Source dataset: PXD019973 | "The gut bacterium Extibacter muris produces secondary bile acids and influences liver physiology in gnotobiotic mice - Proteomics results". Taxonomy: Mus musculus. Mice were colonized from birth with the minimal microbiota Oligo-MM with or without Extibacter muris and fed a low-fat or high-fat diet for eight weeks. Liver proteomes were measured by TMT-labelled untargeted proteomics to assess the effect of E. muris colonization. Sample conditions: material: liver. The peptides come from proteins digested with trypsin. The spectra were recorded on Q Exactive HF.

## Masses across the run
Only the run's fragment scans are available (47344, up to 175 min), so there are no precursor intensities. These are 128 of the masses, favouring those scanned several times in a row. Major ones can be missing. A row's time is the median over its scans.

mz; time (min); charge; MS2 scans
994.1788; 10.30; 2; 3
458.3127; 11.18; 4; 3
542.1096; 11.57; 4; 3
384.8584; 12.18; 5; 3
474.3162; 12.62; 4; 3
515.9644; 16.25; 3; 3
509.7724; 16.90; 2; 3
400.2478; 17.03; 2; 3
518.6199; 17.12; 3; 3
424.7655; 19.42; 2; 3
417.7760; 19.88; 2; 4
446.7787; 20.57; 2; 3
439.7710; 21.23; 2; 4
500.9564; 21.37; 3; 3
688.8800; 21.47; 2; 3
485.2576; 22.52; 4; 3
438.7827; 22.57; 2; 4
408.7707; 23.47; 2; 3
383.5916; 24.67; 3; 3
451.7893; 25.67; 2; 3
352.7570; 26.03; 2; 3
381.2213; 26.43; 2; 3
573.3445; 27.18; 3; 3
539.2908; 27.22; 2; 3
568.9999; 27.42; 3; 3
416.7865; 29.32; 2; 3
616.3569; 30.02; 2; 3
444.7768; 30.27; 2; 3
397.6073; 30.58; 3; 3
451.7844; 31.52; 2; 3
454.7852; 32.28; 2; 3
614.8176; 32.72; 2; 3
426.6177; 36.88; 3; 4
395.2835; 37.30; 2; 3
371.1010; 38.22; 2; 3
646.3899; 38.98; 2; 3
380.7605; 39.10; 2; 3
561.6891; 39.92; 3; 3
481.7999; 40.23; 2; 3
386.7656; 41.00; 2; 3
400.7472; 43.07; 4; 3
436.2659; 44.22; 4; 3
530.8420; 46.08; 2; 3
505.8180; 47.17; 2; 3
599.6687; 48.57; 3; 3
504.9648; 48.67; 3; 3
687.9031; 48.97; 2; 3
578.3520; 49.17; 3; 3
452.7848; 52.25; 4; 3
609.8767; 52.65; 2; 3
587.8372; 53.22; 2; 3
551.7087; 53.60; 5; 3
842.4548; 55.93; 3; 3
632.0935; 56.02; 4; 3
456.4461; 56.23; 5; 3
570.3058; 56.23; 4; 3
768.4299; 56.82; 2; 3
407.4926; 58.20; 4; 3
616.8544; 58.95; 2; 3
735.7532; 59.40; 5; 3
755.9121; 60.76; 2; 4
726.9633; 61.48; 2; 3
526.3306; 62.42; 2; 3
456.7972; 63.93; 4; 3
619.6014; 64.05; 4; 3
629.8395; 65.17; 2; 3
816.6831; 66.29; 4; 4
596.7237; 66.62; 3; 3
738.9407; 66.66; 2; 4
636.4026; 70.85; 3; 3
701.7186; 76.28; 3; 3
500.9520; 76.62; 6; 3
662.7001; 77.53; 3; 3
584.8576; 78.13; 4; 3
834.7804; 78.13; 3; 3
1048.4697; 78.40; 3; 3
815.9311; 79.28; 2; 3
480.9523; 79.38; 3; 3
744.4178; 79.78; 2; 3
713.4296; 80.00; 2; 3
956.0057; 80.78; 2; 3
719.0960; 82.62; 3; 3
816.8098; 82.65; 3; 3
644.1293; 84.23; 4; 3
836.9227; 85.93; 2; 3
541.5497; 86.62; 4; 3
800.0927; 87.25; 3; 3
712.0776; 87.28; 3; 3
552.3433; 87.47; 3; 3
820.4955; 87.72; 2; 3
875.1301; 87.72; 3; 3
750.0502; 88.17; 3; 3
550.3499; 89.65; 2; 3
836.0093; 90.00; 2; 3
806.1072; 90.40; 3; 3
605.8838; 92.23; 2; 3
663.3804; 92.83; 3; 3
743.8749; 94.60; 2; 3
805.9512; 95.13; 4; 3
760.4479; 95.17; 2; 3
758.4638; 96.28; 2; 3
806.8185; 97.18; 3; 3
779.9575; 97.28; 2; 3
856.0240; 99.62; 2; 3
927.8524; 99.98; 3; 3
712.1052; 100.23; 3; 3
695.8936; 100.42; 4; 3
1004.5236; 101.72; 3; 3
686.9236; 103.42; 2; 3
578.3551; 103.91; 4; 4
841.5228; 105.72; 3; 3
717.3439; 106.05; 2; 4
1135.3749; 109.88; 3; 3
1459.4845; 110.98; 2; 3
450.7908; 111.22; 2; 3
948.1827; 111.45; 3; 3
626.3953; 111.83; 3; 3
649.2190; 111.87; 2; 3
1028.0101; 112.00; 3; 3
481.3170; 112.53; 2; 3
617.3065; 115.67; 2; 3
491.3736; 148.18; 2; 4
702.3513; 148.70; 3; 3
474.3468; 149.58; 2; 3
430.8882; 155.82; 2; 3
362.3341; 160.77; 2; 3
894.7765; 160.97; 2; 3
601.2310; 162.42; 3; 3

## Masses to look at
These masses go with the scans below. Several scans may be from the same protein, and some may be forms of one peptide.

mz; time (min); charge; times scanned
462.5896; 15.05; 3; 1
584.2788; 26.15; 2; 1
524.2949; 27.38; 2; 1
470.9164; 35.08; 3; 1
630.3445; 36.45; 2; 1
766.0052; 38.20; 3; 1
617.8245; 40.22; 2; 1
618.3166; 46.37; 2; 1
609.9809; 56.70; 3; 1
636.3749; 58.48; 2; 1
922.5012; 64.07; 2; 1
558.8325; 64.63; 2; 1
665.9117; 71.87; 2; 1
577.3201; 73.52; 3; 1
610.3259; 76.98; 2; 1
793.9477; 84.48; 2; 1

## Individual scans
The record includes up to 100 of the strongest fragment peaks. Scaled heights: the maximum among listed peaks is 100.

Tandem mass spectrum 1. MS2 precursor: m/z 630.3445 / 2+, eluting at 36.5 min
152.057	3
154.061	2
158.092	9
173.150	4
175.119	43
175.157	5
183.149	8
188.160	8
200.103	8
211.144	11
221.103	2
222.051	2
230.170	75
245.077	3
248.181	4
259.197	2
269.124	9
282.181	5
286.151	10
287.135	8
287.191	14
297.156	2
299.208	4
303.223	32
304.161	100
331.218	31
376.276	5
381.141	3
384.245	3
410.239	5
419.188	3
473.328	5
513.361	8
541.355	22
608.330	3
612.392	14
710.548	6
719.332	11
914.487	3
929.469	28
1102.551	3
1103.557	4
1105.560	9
Leading candidate: [+229.1629]-TPLAQTDER
Match probability: 0.99
Source protein: Cordon-bleu protein-like 1 (Cobll1, Q3UMF0)
Peaks accounted for:
158.092 → y1-NH3
175.119 → y1
183.149 → int. PL-CO
200.103 → int. AQ
211.144 → int. PL
230.170 → tag ion
245.077 → int. DE
282.181 → int. PLA
286.151 → y2-H2O
287.135 → y2-NH3
303.223 → a1
304.161 → y2
331.218 → b1
410.239 → int. PLAQ
419.188 → y3
513.361 → a3
541.355 → b3
612.392 → b4
719.332 → y6
929.469 → y8

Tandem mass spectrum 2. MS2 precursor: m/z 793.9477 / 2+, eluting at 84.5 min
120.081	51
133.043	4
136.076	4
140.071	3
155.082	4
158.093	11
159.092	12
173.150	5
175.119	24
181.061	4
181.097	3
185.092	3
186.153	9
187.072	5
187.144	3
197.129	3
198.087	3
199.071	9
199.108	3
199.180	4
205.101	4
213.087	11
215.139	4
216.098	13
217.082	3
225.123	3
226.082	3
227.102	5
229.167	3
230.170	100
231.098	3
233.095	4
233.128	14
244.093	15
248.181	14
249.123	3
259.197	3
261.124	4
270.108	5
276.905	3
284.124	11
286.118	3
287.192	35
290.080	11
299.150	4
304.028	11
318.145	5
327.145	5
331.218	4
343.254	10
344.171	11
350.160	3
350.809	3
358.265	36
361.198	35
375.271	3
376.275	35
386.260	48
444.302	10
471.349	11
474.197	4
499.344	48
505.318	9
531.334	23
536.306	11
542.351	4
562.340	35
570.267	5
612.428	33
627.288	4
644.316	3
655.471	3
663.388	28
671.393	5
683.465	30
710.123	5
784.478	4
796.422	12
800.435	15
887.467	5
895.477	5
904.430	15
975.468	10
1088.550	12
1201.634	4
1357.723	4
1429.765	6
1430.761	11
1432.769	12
Leading candidate: [+229.1629]-GVILAPYGPEWR
Match probability: 0.99
Source protein: Cytochrome P450 2D26 (Cyp2d26, Q8CIM7)
Peaks accounted for:
136.076 → imm. Y
158.093 → y1-NH3
159.092 → imm. W
175.119 → y1
230.170 → tag ion
259.197 → a1
284.124 → int. GPE
287.192 → b1
318.145 → int. PYG
344.171 → y2-NH3
358.265 → a2
361.198 → y2
386.260 → b2
471.349 → a3
499.344 → b3
570.267 → y4-NH3
612.428 → b4
627.288 → y5-NH3
644.316 → y5
655.471 → a5
683.465 → b5
904.430 → y7
975.468 → y8
1088.550 → y9
1201.634 → y10

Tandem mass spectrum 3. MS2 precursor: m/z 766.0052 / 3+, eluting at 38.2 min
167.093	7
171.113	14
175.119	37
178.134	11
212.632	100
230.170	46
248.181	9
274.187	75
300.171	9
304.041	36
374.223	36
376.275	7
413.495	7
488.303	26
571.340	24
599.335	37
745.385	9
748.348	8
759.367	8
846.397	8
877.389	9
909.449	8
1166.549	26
Leading candidate: [+229.1629]-SGPQC[+57.0215]SSPTC[+57.0215]QEETEDVR
Match probability: 0.90
Source protein: Palmdelphin (Palmd, Q9JHU2)
Peaks accounted for:
175.119 → y1
230.170 → tag ion
274.187 → y2
374.223 → b2
571.340 → a4
599.335 → b4
748.348 → y6
759.367 → b5
846.397 → b6
877.389 → y7

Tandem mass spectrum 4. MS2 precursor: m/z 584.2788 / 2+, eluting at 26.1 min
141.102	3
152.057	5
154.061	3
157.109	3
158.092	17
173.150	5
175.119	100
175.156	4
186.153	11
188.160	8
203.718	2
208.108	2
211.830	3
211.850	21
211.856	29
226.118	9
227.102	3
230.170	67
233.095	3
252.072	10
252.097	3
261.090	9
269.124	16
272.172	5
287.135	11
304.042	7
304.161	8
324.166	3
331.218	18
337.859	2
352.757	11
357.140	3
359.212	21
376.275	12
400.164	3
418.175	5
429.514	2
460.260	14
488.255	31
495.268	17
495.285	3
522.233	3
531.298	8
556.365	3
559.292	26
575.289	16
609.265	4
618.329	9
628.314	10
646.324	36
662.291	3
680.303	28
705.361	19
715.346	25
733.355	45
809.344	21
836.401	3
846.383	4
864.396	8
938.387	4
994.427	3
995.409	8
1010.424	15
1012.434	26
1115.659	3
Leading candidate: [+229.1629]-EEASSMER
Match probability: 0.99
Source protein: Major urinary protein 20 (Mup20, Q5FW60)
Peaks accounted for:
157.109 → y1-H2O
158.092 → y1-NH3
175.119 → y1
230.170 → tag ion
233.095 → int. ME-CO
261.090 → int. ME
287.135 → y2-NH3
304.161 → y2
331.218 → a1
359.212 → b1
418.175 → y3-NH3
460.260 → a2
488.255 → b2
522.233 → y4
531.298 → a3
559.292 → b3
609.265 → y5
618.329 → a4
628.314 → b4-H2O
646.324 → b4
662.291 → y6-H2O
680.303 → y6
705.361 → a5
715.346 → b5-H2O
733.355 → b5
809.344 → y7
836.401 → a6
846.383 → b6-H2O
864.396 → b6

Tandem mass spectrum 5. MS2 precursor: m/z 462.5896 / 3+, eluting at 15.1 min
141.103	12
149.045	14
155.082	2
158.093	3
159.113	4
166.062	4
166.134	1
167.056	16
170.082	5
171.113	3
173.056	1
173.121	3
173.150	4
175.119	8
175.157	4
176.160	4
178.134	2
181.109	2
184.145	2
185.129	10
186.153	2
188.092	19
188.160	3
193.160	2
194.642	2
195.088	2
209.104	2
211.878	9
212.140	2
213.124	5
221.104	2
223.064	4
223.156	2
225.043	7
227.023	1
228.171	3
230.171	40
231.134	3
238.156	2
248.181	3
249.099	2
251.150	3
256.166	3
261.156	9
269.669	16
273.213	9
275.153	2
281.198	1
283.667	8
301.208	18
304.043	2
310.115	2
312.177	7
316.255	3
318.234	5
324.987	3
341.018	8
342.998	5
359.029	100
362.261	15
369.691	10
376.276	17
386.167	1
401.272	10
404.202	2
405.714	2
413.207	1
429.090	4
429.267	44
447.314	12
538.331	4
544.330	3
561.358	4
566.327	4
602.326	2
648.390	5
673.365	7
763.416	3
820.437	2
Leading candidate: [+229.1629]-AQHGDSNAK[+229.1629]
Match probability: 0.99
Source protein: Xanthine dehydrogenase/oxidase (Xdh, Q00519)
Peaks accounted for:
230.171 → tag ion
273.213 → a1
275.153 → b3-NH3^2
283.667 → b3^2
301.208 → b1
310.115 → int. HGD
312.177 → b4^2
369.691 → b5^2
376.276 → y1
401.272 → a2
404.202 → b6-H2O^2
413.207 → b6^2
429.267 → b2
447.314 → y2
538.331 → a3
544.330 → y3-NH3
561.358 → y3
566.327 → b3
648.390 → y4
763.416 → y5
820.437 → y6

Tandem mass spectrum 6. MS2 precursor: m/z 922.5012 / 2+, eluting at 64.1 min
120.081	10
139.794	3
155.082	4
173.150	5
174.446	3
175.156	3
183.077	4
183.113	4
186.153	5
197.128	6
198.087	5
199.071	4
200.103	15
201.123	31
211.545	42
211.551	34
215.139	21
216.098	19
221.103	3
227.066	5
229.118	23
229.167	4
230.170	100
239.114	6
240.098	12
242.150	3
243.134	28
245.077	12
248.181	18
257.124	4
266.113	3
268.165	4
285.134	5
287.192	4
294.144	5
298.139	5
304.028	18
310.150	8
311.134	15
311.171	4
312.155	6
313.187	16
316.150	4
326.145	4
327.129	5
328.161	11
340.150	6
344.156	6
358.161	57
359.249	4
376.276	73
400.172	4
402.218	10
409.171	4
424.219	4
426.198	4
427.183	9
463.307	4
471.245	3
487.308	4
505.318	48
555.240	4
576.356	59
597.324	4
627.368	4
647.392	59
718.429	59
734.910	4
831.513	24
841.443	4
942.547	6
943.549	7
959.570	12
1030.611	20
Leading candidate: IEDLSQQAQLAAAEK[+229.1629]
Match probability: 0.99
Source protein: Nascent polypeptide-associated complex subunit alpha (Naca, Q60817)
Peaks accounted for:
183.113 → int. LS-H2O
198.087 → int. SQ-H2O
200.103 → int. QA
201.123 → int. LS
215.139 → a2
216.098 → int. SQ
227.066 → int. ED-H2O
229.118 → int. DL
230.170 → tag ion
242.150 → int. QL
243.134 → b2
245.077 → int. ED
257.124 → int. QQ
298.139 → int. DLS-H2O
313.187 → int. AQL
316.150 → int. DLS
326.145 → int. SQQ-H2O
328.161 → int. QQA
340.150 → b3-H2O
344.156 → int. SQQ
358.161 → b3
359.249 → y1-NH3
376.276 → y1
471.245 → b4
487.308 → y2-H2O
505.318 → y2
576.356 → y3
647.392 → y4
718.429 → y5
831.513 → y6
942.547 → y7-NH3
943.549 → y7-NH3 13C
959.570 → y7
1030.611 → y8

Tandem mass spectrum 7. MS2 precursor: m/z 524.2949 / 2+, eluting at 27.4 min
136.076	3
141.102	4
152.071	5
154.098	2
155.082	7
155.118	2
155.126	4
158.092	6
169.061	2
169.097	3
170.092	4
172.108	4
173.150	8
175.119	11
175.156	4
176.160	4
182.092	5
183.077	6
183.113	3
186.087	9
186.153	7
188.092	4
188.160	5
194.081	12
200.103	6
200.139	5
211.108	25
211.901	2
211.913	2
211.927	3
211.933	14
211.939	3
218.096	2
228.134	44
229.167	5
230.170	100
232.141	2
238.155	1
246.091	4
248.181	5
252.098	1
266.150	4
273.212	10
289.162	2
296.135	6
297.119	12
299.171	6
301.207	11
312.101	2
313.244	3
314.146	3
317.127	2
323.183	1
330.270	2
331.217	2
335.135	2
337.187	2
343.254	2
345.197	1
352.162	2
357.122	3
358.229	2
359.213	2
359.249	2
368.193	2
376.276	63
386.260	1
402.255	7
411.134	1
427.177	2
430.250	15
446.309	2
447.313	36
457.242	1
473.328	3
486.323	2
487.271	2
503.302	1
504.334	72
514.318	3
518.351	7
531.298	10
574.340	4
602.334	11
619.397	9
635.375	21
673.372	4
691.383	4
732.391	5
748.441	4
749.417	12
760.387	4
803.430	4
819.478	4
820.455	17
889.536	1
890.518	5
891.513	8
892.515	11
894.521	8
Leading candidate: VQANMGAK[+229.1629]
Match probability: 0.99
Source protein: Methylmalonate-semialdehyde/malonate-semialdehyde dehydrogenase [acylating], mitochondrial (Aldh6a1, Q9EQ20)
Peaks accounted for:
200.139 → a2
211.108 → b2-NH3
228.134 → b2
230.170 → tag ion
299.171 → b3
314.146 → int. QAN
317.127 → int. ANM
359.249 → y1-NH3
376.276 → y1
447.313 → y2
486.323 → y3-H2O
504.334 → y3
635.375 → y4
732.391 → y5-NH3
749.417 → y5
803.430 → y6-NH3
820.455 → y6

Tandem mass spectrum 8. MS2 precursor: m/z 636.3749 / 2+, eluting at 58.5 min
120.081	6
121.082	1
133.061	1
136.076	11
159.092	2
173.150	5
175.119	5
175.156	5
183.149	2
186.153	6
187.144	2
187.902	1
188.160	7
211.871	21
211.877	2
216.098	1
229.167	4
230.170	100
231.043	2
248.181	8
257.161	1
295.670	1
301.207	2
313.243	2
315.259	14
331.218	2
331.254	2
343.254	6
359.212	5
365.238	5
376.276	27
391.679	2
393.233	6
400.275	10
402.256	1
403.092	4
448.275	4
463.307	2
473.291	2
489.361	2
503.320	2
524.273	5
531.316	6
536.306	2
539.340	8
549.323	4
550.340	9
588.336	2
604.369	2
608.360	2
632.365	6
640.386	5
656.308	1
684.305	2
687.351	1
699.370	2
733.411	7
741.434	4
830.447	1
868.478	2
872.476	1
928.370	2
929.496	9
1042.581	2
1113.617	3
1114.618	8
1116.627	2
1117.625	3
Leading candidate: [+229.1629]-IGMTTYK[+229.1629]
Match probability: 0.99
Source protein: Cordon-bleu protein-like 1 (Cobll1, Q3UMF0)
Peaks accounted for:
136.076 → imm. Y
230.170 → tag ion
315.259 → a1
343.254 → b1
376.276 → y1
400.275 → b2
503.320 → a3
531.316 → b3
539.340 → y2
604.369 → a4
632.365 → b4
640.386 → y3
733.411 → b5
741.434 → y4
872.476 → y5
929.496 → y6

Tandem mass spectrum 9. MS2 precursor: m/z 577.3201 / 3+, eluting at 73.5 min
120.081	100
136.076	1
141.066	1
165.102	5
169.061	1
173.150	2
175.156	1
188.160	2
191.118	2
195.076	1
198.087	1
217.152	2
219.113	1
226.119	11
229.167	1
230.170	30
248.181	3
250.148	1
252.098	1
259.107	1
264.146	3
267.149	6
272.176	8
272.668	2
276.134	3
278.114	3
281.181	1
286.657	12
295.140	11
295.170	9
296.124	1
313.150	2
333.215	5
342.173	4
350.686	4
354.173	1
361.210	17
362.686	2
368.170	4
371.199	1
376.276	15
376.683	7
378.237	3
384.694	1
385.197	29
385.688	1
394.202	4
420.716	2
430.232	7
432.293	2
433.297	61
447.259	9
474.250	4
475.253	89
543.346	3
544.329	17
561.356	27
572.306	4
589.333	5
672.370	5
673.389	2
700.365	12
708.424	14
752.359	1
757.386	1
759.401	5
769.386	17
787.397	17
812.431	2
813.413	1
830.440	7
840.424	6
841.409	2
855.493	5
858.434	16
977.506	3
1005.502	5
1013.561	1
Leading candidate: [+229.1629]-MVEVDIYESGK[+229.1629] isolated at M+2
Match probability: 0.85
Other candidates: something unlisted [0.15]
Source protein: Threonylcarbamoyladenosine tRNA methylthiotransferase (Cdkal1, Q91WE6)
Peaks accounted for:
136.076 → imm. Y
217.152 → y2^2
230.170 → tag ion
333.215 → a1
361.210 → b1
376.276 → y1
433.297 → y2
812.431 → y5

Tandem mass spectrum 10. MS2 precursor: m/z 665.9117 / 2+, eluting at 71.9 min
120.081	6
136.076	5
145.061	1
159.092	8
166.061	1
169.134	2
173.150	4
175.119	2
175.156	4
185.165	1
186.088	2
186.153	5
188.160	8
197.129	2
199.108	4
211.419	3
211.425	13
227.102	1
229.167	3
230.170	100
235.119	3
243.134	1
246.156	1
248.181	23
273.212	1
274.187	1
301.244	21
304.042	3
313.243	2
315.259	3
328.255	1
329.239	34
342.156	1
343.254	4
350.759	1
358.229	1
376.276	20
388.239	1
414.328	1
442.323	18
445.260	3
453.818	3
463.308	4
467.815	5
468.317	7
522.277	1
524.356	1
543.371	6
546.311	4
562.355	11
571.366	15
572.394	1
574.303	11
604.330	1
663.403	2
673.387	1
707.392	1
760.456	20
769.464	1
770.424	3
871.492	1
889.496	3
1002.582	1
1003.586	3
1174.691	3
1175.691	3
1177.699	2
Leading candidate: [+229.1629]-VLEPTWK[+229.1629]
Match probability: 0.99
Source protein: Thiol S-methyltransferase TMT1B (Tmt1b, Q9DD20)
Peaks accounted for:
159.092 → imm. W
230.170 → tag ion
301.244 → a1
329.239 → b1
376.276 → y1
414.328 → a2
442.323 → b2
543.371 → a3
562.355 → y2
571.366 → b3
663.403 → y3
760.456 → y4
769.464 → b5
871.492 → y5-H2O
889.496 → y5
1002.582 → y6

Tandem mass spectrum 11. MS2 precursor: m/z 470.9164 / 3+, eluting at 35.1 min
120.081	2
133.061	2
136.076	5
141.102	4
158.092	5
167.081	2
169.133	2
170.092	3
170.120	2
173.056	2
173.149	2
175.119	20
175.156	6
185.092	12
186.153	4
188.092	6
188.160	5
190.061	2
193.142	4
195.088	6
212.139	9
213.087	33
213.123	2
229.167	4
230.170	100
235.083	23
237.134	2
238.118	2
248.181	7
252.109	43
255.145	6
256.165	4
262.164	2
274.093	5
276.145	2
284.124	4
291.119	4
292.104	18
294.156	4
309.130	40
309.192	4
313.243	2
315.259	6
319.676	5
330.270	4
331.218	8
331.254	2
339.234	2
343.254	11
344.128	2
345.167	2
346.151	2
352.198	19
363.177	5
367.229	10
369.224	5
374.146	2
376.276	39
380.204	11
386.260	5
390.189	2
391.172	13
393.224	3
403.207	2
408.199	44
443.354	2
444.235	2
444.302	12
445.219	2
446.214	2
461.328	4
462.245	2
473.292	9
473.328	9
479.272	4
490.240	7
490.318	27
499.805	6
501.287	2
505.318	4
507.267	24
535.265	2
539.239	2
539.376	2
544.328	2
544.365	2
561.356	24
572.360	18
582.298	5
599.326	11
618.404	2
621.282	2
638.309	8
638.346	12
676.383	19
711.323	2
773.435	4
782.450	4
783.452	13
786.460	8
Leading candidate: NHGVVMPDANK[+229.1629]
Match probability: 0.99
Source protein: Methylmalonate-semialdehyde/malonate-semialdehyde dehydrogenase [acylating], mitochondrial (Aldh6a1, Q9EQ20)
Peaks accounted for:
185.092 → int. PD-CO
195.088 → int. HG
213.087 → int. PD
230.170 → tag ion
235.083 → b2-NH3
252.109 → b2
256.165 → int. GVV
284.124 → int. PDA
291.119 → b3-H2O
292.104 → b3-NH3
294.156 → int. HGV
309.130 → b3
344.128 → int. MPD
376.276 → y1
380.204 → a4
390.189 → b4-H2O
391.172 → b4-NH3
393.224 → int. HGVV
408.199 → b4
473.292 → y2-NH3
479.272 → a5
490.240 → b5-NH3
490.318 → y2
507.267 → b5
544.328 → y3-NH3
561.356 → y3
621.282 → b6-NH3
638.309 → b6
676.383 → y4
773.435 → y5

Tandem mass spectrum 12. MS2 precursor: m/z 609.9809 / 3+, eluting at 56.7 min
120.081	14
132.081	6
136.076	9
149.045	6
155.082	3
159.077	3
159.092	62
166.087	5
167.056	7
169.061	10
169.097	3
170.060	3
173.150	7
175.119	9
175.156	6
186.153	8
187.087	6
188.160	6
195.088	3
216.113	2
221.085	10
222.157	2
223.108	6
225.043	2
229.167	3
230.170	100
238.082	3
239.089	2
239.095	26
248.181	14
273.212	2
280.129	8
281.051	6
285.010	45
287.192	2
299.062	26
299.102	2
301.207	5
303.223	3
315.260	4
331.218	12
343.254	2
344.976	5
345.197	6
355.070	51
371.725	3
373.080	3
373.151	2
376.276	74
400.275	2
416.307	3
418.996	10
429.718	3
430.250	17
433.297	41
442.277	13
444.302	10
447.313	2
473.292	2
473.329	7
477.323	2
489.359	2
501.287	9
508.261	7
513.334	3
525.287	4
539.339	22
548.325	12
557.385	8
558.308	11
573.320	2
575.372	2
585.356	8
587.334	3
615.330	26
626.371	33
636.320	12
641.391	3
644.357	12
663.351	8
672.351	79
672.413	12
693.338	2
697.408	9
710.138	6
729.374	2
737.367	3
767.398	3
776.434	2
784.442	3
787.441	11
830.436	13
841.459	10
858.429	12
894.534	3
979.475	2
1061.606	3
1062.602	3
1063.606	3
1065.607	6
Leading candidate: [+229.1629]-AEAGGGWEGSASYK[+229.1629]
Match probability: 0.99
Source protein: WW domain-binding protein 2 (Wbp2, P97765)
Peaks accounted for:
136.076 → imm. Y
159.092 → imm. W
230.170 → tag ion
273.212 → a1
301.207 → b1
373.151 → int. GWE
376.276 → y1
430.250 → b2
473.292 → a3
501.287 → b3
539.339 → y2
558.308 → b4
587.334 → a5
615.330 → b5
626.371 → y3
644.357 → a6
672.351 → b6
697.408 → y4
784.442 → y5
830.436 → a7
841.459 → y6
858.429 → b7

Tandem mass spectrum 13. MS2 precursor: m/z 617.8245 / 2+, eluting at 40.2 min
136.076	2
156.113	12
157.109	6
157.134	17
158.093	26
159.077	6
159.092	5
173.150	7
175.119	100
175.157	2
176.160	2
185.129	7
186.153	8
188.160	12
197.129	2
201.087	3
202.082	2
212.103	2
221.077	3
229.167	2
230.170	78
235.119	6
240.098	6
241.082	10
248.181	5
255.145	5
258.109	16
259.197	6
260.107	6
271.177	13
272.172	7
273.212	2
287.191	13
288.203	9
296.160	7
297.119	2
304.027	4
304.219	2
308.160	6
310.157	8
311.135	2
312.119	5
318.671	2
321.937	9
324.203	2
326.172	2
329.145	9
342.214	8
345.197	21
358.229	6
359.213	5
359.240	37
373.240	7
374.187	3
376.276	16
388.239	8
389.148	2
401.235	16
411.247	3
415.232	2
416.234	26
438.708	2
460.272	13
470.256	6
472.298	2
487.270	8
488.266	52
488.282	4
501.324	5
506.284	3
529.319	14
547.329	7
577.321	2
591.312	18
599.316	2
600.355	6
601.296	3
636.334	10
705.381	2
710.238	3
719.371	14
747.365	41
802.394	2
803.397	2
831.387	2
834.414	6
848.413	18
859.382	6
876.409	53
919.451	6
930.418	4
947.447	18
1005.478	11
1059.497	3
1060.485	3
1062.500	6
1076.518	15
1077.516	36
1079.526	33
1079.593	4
Leading candidate: [+229.1629]-GNSMQEALR
Match probability: 0.99
Source protein: Ketohexokinase (Khk, P97328)
Peaks accounted for:
157.109 → y1-H2O
157.134 → int. AL-CO
158.093 → y1-NH3
175.119 → y1
185.129 → int. AL
201.087 → int. EA
202.082 → int. NS
230.170 → tag ion
240.098 → int. QE-H2O
258.109 → int. QE
259.197 → a1
260.107 → int. MQ
271.177 → y2-NH3
287.191 → b1
288.203 → y2
311.135 → int. QEA-H2O
329.145 → int. QEA
342.214 → y3-NH3
359.240 → y3
373.240 → a2
389.148 → int. MQE
401.235 → b2
460.272 → a3
470.256 → b3-H2O
488.266 → b3
488.282 → y4
599.316 → y5-NH3
601.296 → b4-H2O
719.371 → a5
747.365 → b5
834.414 → y7
848.413 → a6
859.382 → b6-NH3
876.409 → b6
919.451 → a7
930.418 → b7-NH3
947.447 → b7

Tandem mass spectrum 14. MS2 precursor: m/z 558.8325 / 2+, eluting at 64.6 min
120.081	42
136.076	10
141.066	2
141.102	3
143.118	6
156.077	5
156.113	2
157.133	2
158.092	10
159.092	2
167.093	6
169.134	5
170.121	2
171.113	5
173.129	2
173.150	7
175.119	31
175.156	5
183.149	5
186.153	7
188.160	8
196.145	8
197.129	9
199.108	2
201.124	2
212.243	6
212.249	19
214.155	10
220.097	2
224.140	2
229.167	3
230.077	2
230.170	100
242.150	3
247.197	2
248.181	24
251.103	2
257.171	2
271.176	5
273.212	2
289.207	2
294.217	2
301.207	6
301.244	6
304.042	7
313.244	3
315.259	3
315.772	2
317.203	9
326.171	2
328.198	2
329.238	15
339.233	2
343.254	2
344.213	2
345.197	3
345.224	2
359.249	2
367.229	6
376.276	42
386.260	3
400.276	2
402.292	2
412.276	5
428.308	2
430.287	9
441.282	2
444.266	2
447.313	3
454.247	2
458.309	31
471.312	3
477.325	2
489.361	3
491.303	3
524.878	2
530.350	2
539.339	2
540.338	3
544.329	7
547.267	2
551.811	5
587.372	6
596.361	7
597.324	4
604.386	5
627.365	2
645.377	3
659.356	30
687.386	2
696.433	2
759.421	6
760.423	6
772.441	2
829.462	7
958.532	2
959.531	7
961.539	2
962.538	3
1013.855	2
Leading candidate: [+229.1629]-SLNDLGLR
Match probability: 0.99
Source protein: Cordon-bleu protein-like 1 (Cobll1, Q3UMF0)
Peaks accounted for:
158.092 → y1-NH3
175.119 → y1
230.170 → tag ion
271.176 → y2-NH3
289.207 → a1
317.203 → b1
328.198 → y3-NH3
345.224 → y3
402.292 → a2
412.276 → b2-H2O
430.287 → b2
441.282 → y4-NH3
458.309 → y4
544.329 → b3
659.356 → b4
687.386 → y6
772.441 → b5
829.462 → b6

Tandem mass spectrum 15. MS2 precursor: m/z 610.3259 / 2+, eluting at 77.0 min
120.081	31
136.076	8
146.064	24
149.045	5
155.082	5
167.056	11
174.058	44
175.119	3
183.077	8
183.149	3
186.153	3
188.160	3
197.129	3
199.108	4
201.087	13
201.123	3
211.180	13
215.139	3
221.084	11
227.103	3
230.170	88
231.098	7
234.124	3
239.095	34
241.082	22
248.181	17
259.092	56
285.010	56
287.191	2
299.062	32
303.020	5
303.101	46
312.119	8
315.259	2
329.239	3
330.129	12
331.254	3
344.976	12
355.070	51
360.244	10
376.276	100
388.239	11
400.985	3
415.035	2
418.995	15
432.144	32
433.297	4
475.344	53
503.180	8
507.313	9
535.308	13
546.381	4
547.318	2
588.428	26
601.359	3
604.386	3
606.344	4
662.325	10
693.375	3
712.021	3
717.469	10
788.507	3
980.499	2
Leading candidate: [+42.0106]-MEEAELVK[+229.1629]
Match probability: 0.99
Source protein: Palmdelphin (Palmd, Q9JHU2)
Peaks accounted for:
146.064 → a1
174.058 → b1
230.170 → tag ion
303.101 → b2
312.119 → int. EEA-H2O
330.129 → int. EEA
376.276 → y1
432.144 → b3
475.344 → y2
503.180 → b4
588.428 → y3
717.469 → y4
788.507 → y5

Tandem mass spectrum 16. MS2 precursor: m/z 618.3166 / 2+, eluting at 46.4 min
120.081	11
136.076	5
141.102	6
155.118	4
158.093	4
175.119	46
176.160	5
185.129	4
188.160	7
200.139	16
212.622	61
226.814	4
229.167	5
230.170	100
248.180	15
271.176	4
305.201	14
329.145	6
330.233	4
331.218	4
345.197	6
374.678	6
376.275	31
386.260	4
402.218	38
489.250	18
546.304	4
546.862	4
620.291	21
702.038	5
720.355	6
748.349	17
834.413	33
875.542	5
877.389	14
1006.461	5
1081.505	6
Compared with scan 13, the neutral mass is about 0.98 Da heavier. Shared peaks include scan 13's y1 and y7. Moved by the same mass: that scan's b2 to 402.218, b3 to 489.250, b5 to 748.349, b6 to 877.389.
Leading candidate: [+229.1629]-GN[+0.9840]SMQEALR
Match probability: 0.99
Source protein: Ketohexokinase (Khk, P97328)
Peaks accounted for:
158.093 → y1-NH3
175.119 → y1
230.170 → tag ion
271.176 → y2-NH3
329.145 → int. QEA
402.218 → b2
489.250 → b3
620.291 → b4
720.355 → a5
748.349 → b5
834.413 → y7
877.389 → b6

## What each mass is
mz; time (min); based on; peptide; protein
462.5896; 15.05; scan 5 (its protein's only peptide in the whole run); [+229.1629]-AQHGDSNAK[+229.1629]; Xdh (rests on one peptide)
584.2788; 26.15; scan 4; [+229.1629]-EEASSMER; Mup20
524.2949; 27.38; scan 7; VQANMGAK[+229.1629]; Aldh6a1
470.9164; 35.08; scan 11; NHGVVMPDANK[+229.1629]; Aldh6a1
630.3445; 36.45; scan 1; [+229.1629]-TPLAQTDER; Cobll1
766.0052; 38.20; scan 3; [+229.1629]-SGPQC[+57.0215]SSPTC[+57.0215]QEETEDVR; Palmd
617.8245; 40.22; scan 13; [+229.1629]-GNSMQEALR; Khk
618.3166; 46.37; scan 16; [+229.1629]-GN[+0.9840]SMQEALR; Khk
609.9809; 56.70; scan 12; [+229.1629]-AEAGGGWEGSASYK[+229.1629]; Wbp2
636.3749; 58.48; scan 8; [+229.1629]-IGMTTYK[+229.1629]; Cobll1
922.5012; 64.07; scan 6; IEDLSQQAQLAAAEK[+229.1629]; Naca
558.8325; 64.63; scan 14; [+229.1629]-SLNDLGLR; Cobll1
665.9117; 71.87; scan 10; [+229.1629]-VLEPTWK[+229.1629]; Tmt1b
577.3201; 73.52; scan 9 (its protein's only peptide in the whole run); [+229.1629]-MVEVDIYESGK[+229.1629] isolated at M+2; Cdkal1 (rests on one peptide)
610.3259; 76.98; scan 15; [+42.0106]-MEEAELVK[+229.1629]; Palmd
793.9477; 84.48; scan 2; [+229.1629]-GVILAPYGPEWR; Cyp2d26

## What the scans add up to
- Scans 1, 8 and 14: 3 peptides of Cordon-bleu protein-like 1 (Cobll1, Q3UMF0). These scans cover residues 248-255, 411-419 and 812-818 of its 1273 residues.
- Scans 3 and 15: 2 peptides of Palmdelphin (Palmd, Q9JHU2). These scans cover residues 1-8 and 379-396 of its 551 residues.
- Scans 7 and 11: 2 peptides of Methylmalonate-semialdehyde/malonate-semialdehyde dehydrogenase [acylating], mitochondrial (Aldh6a1, Q9EQ20). These scans cover residues 280-298 of its 535 residues.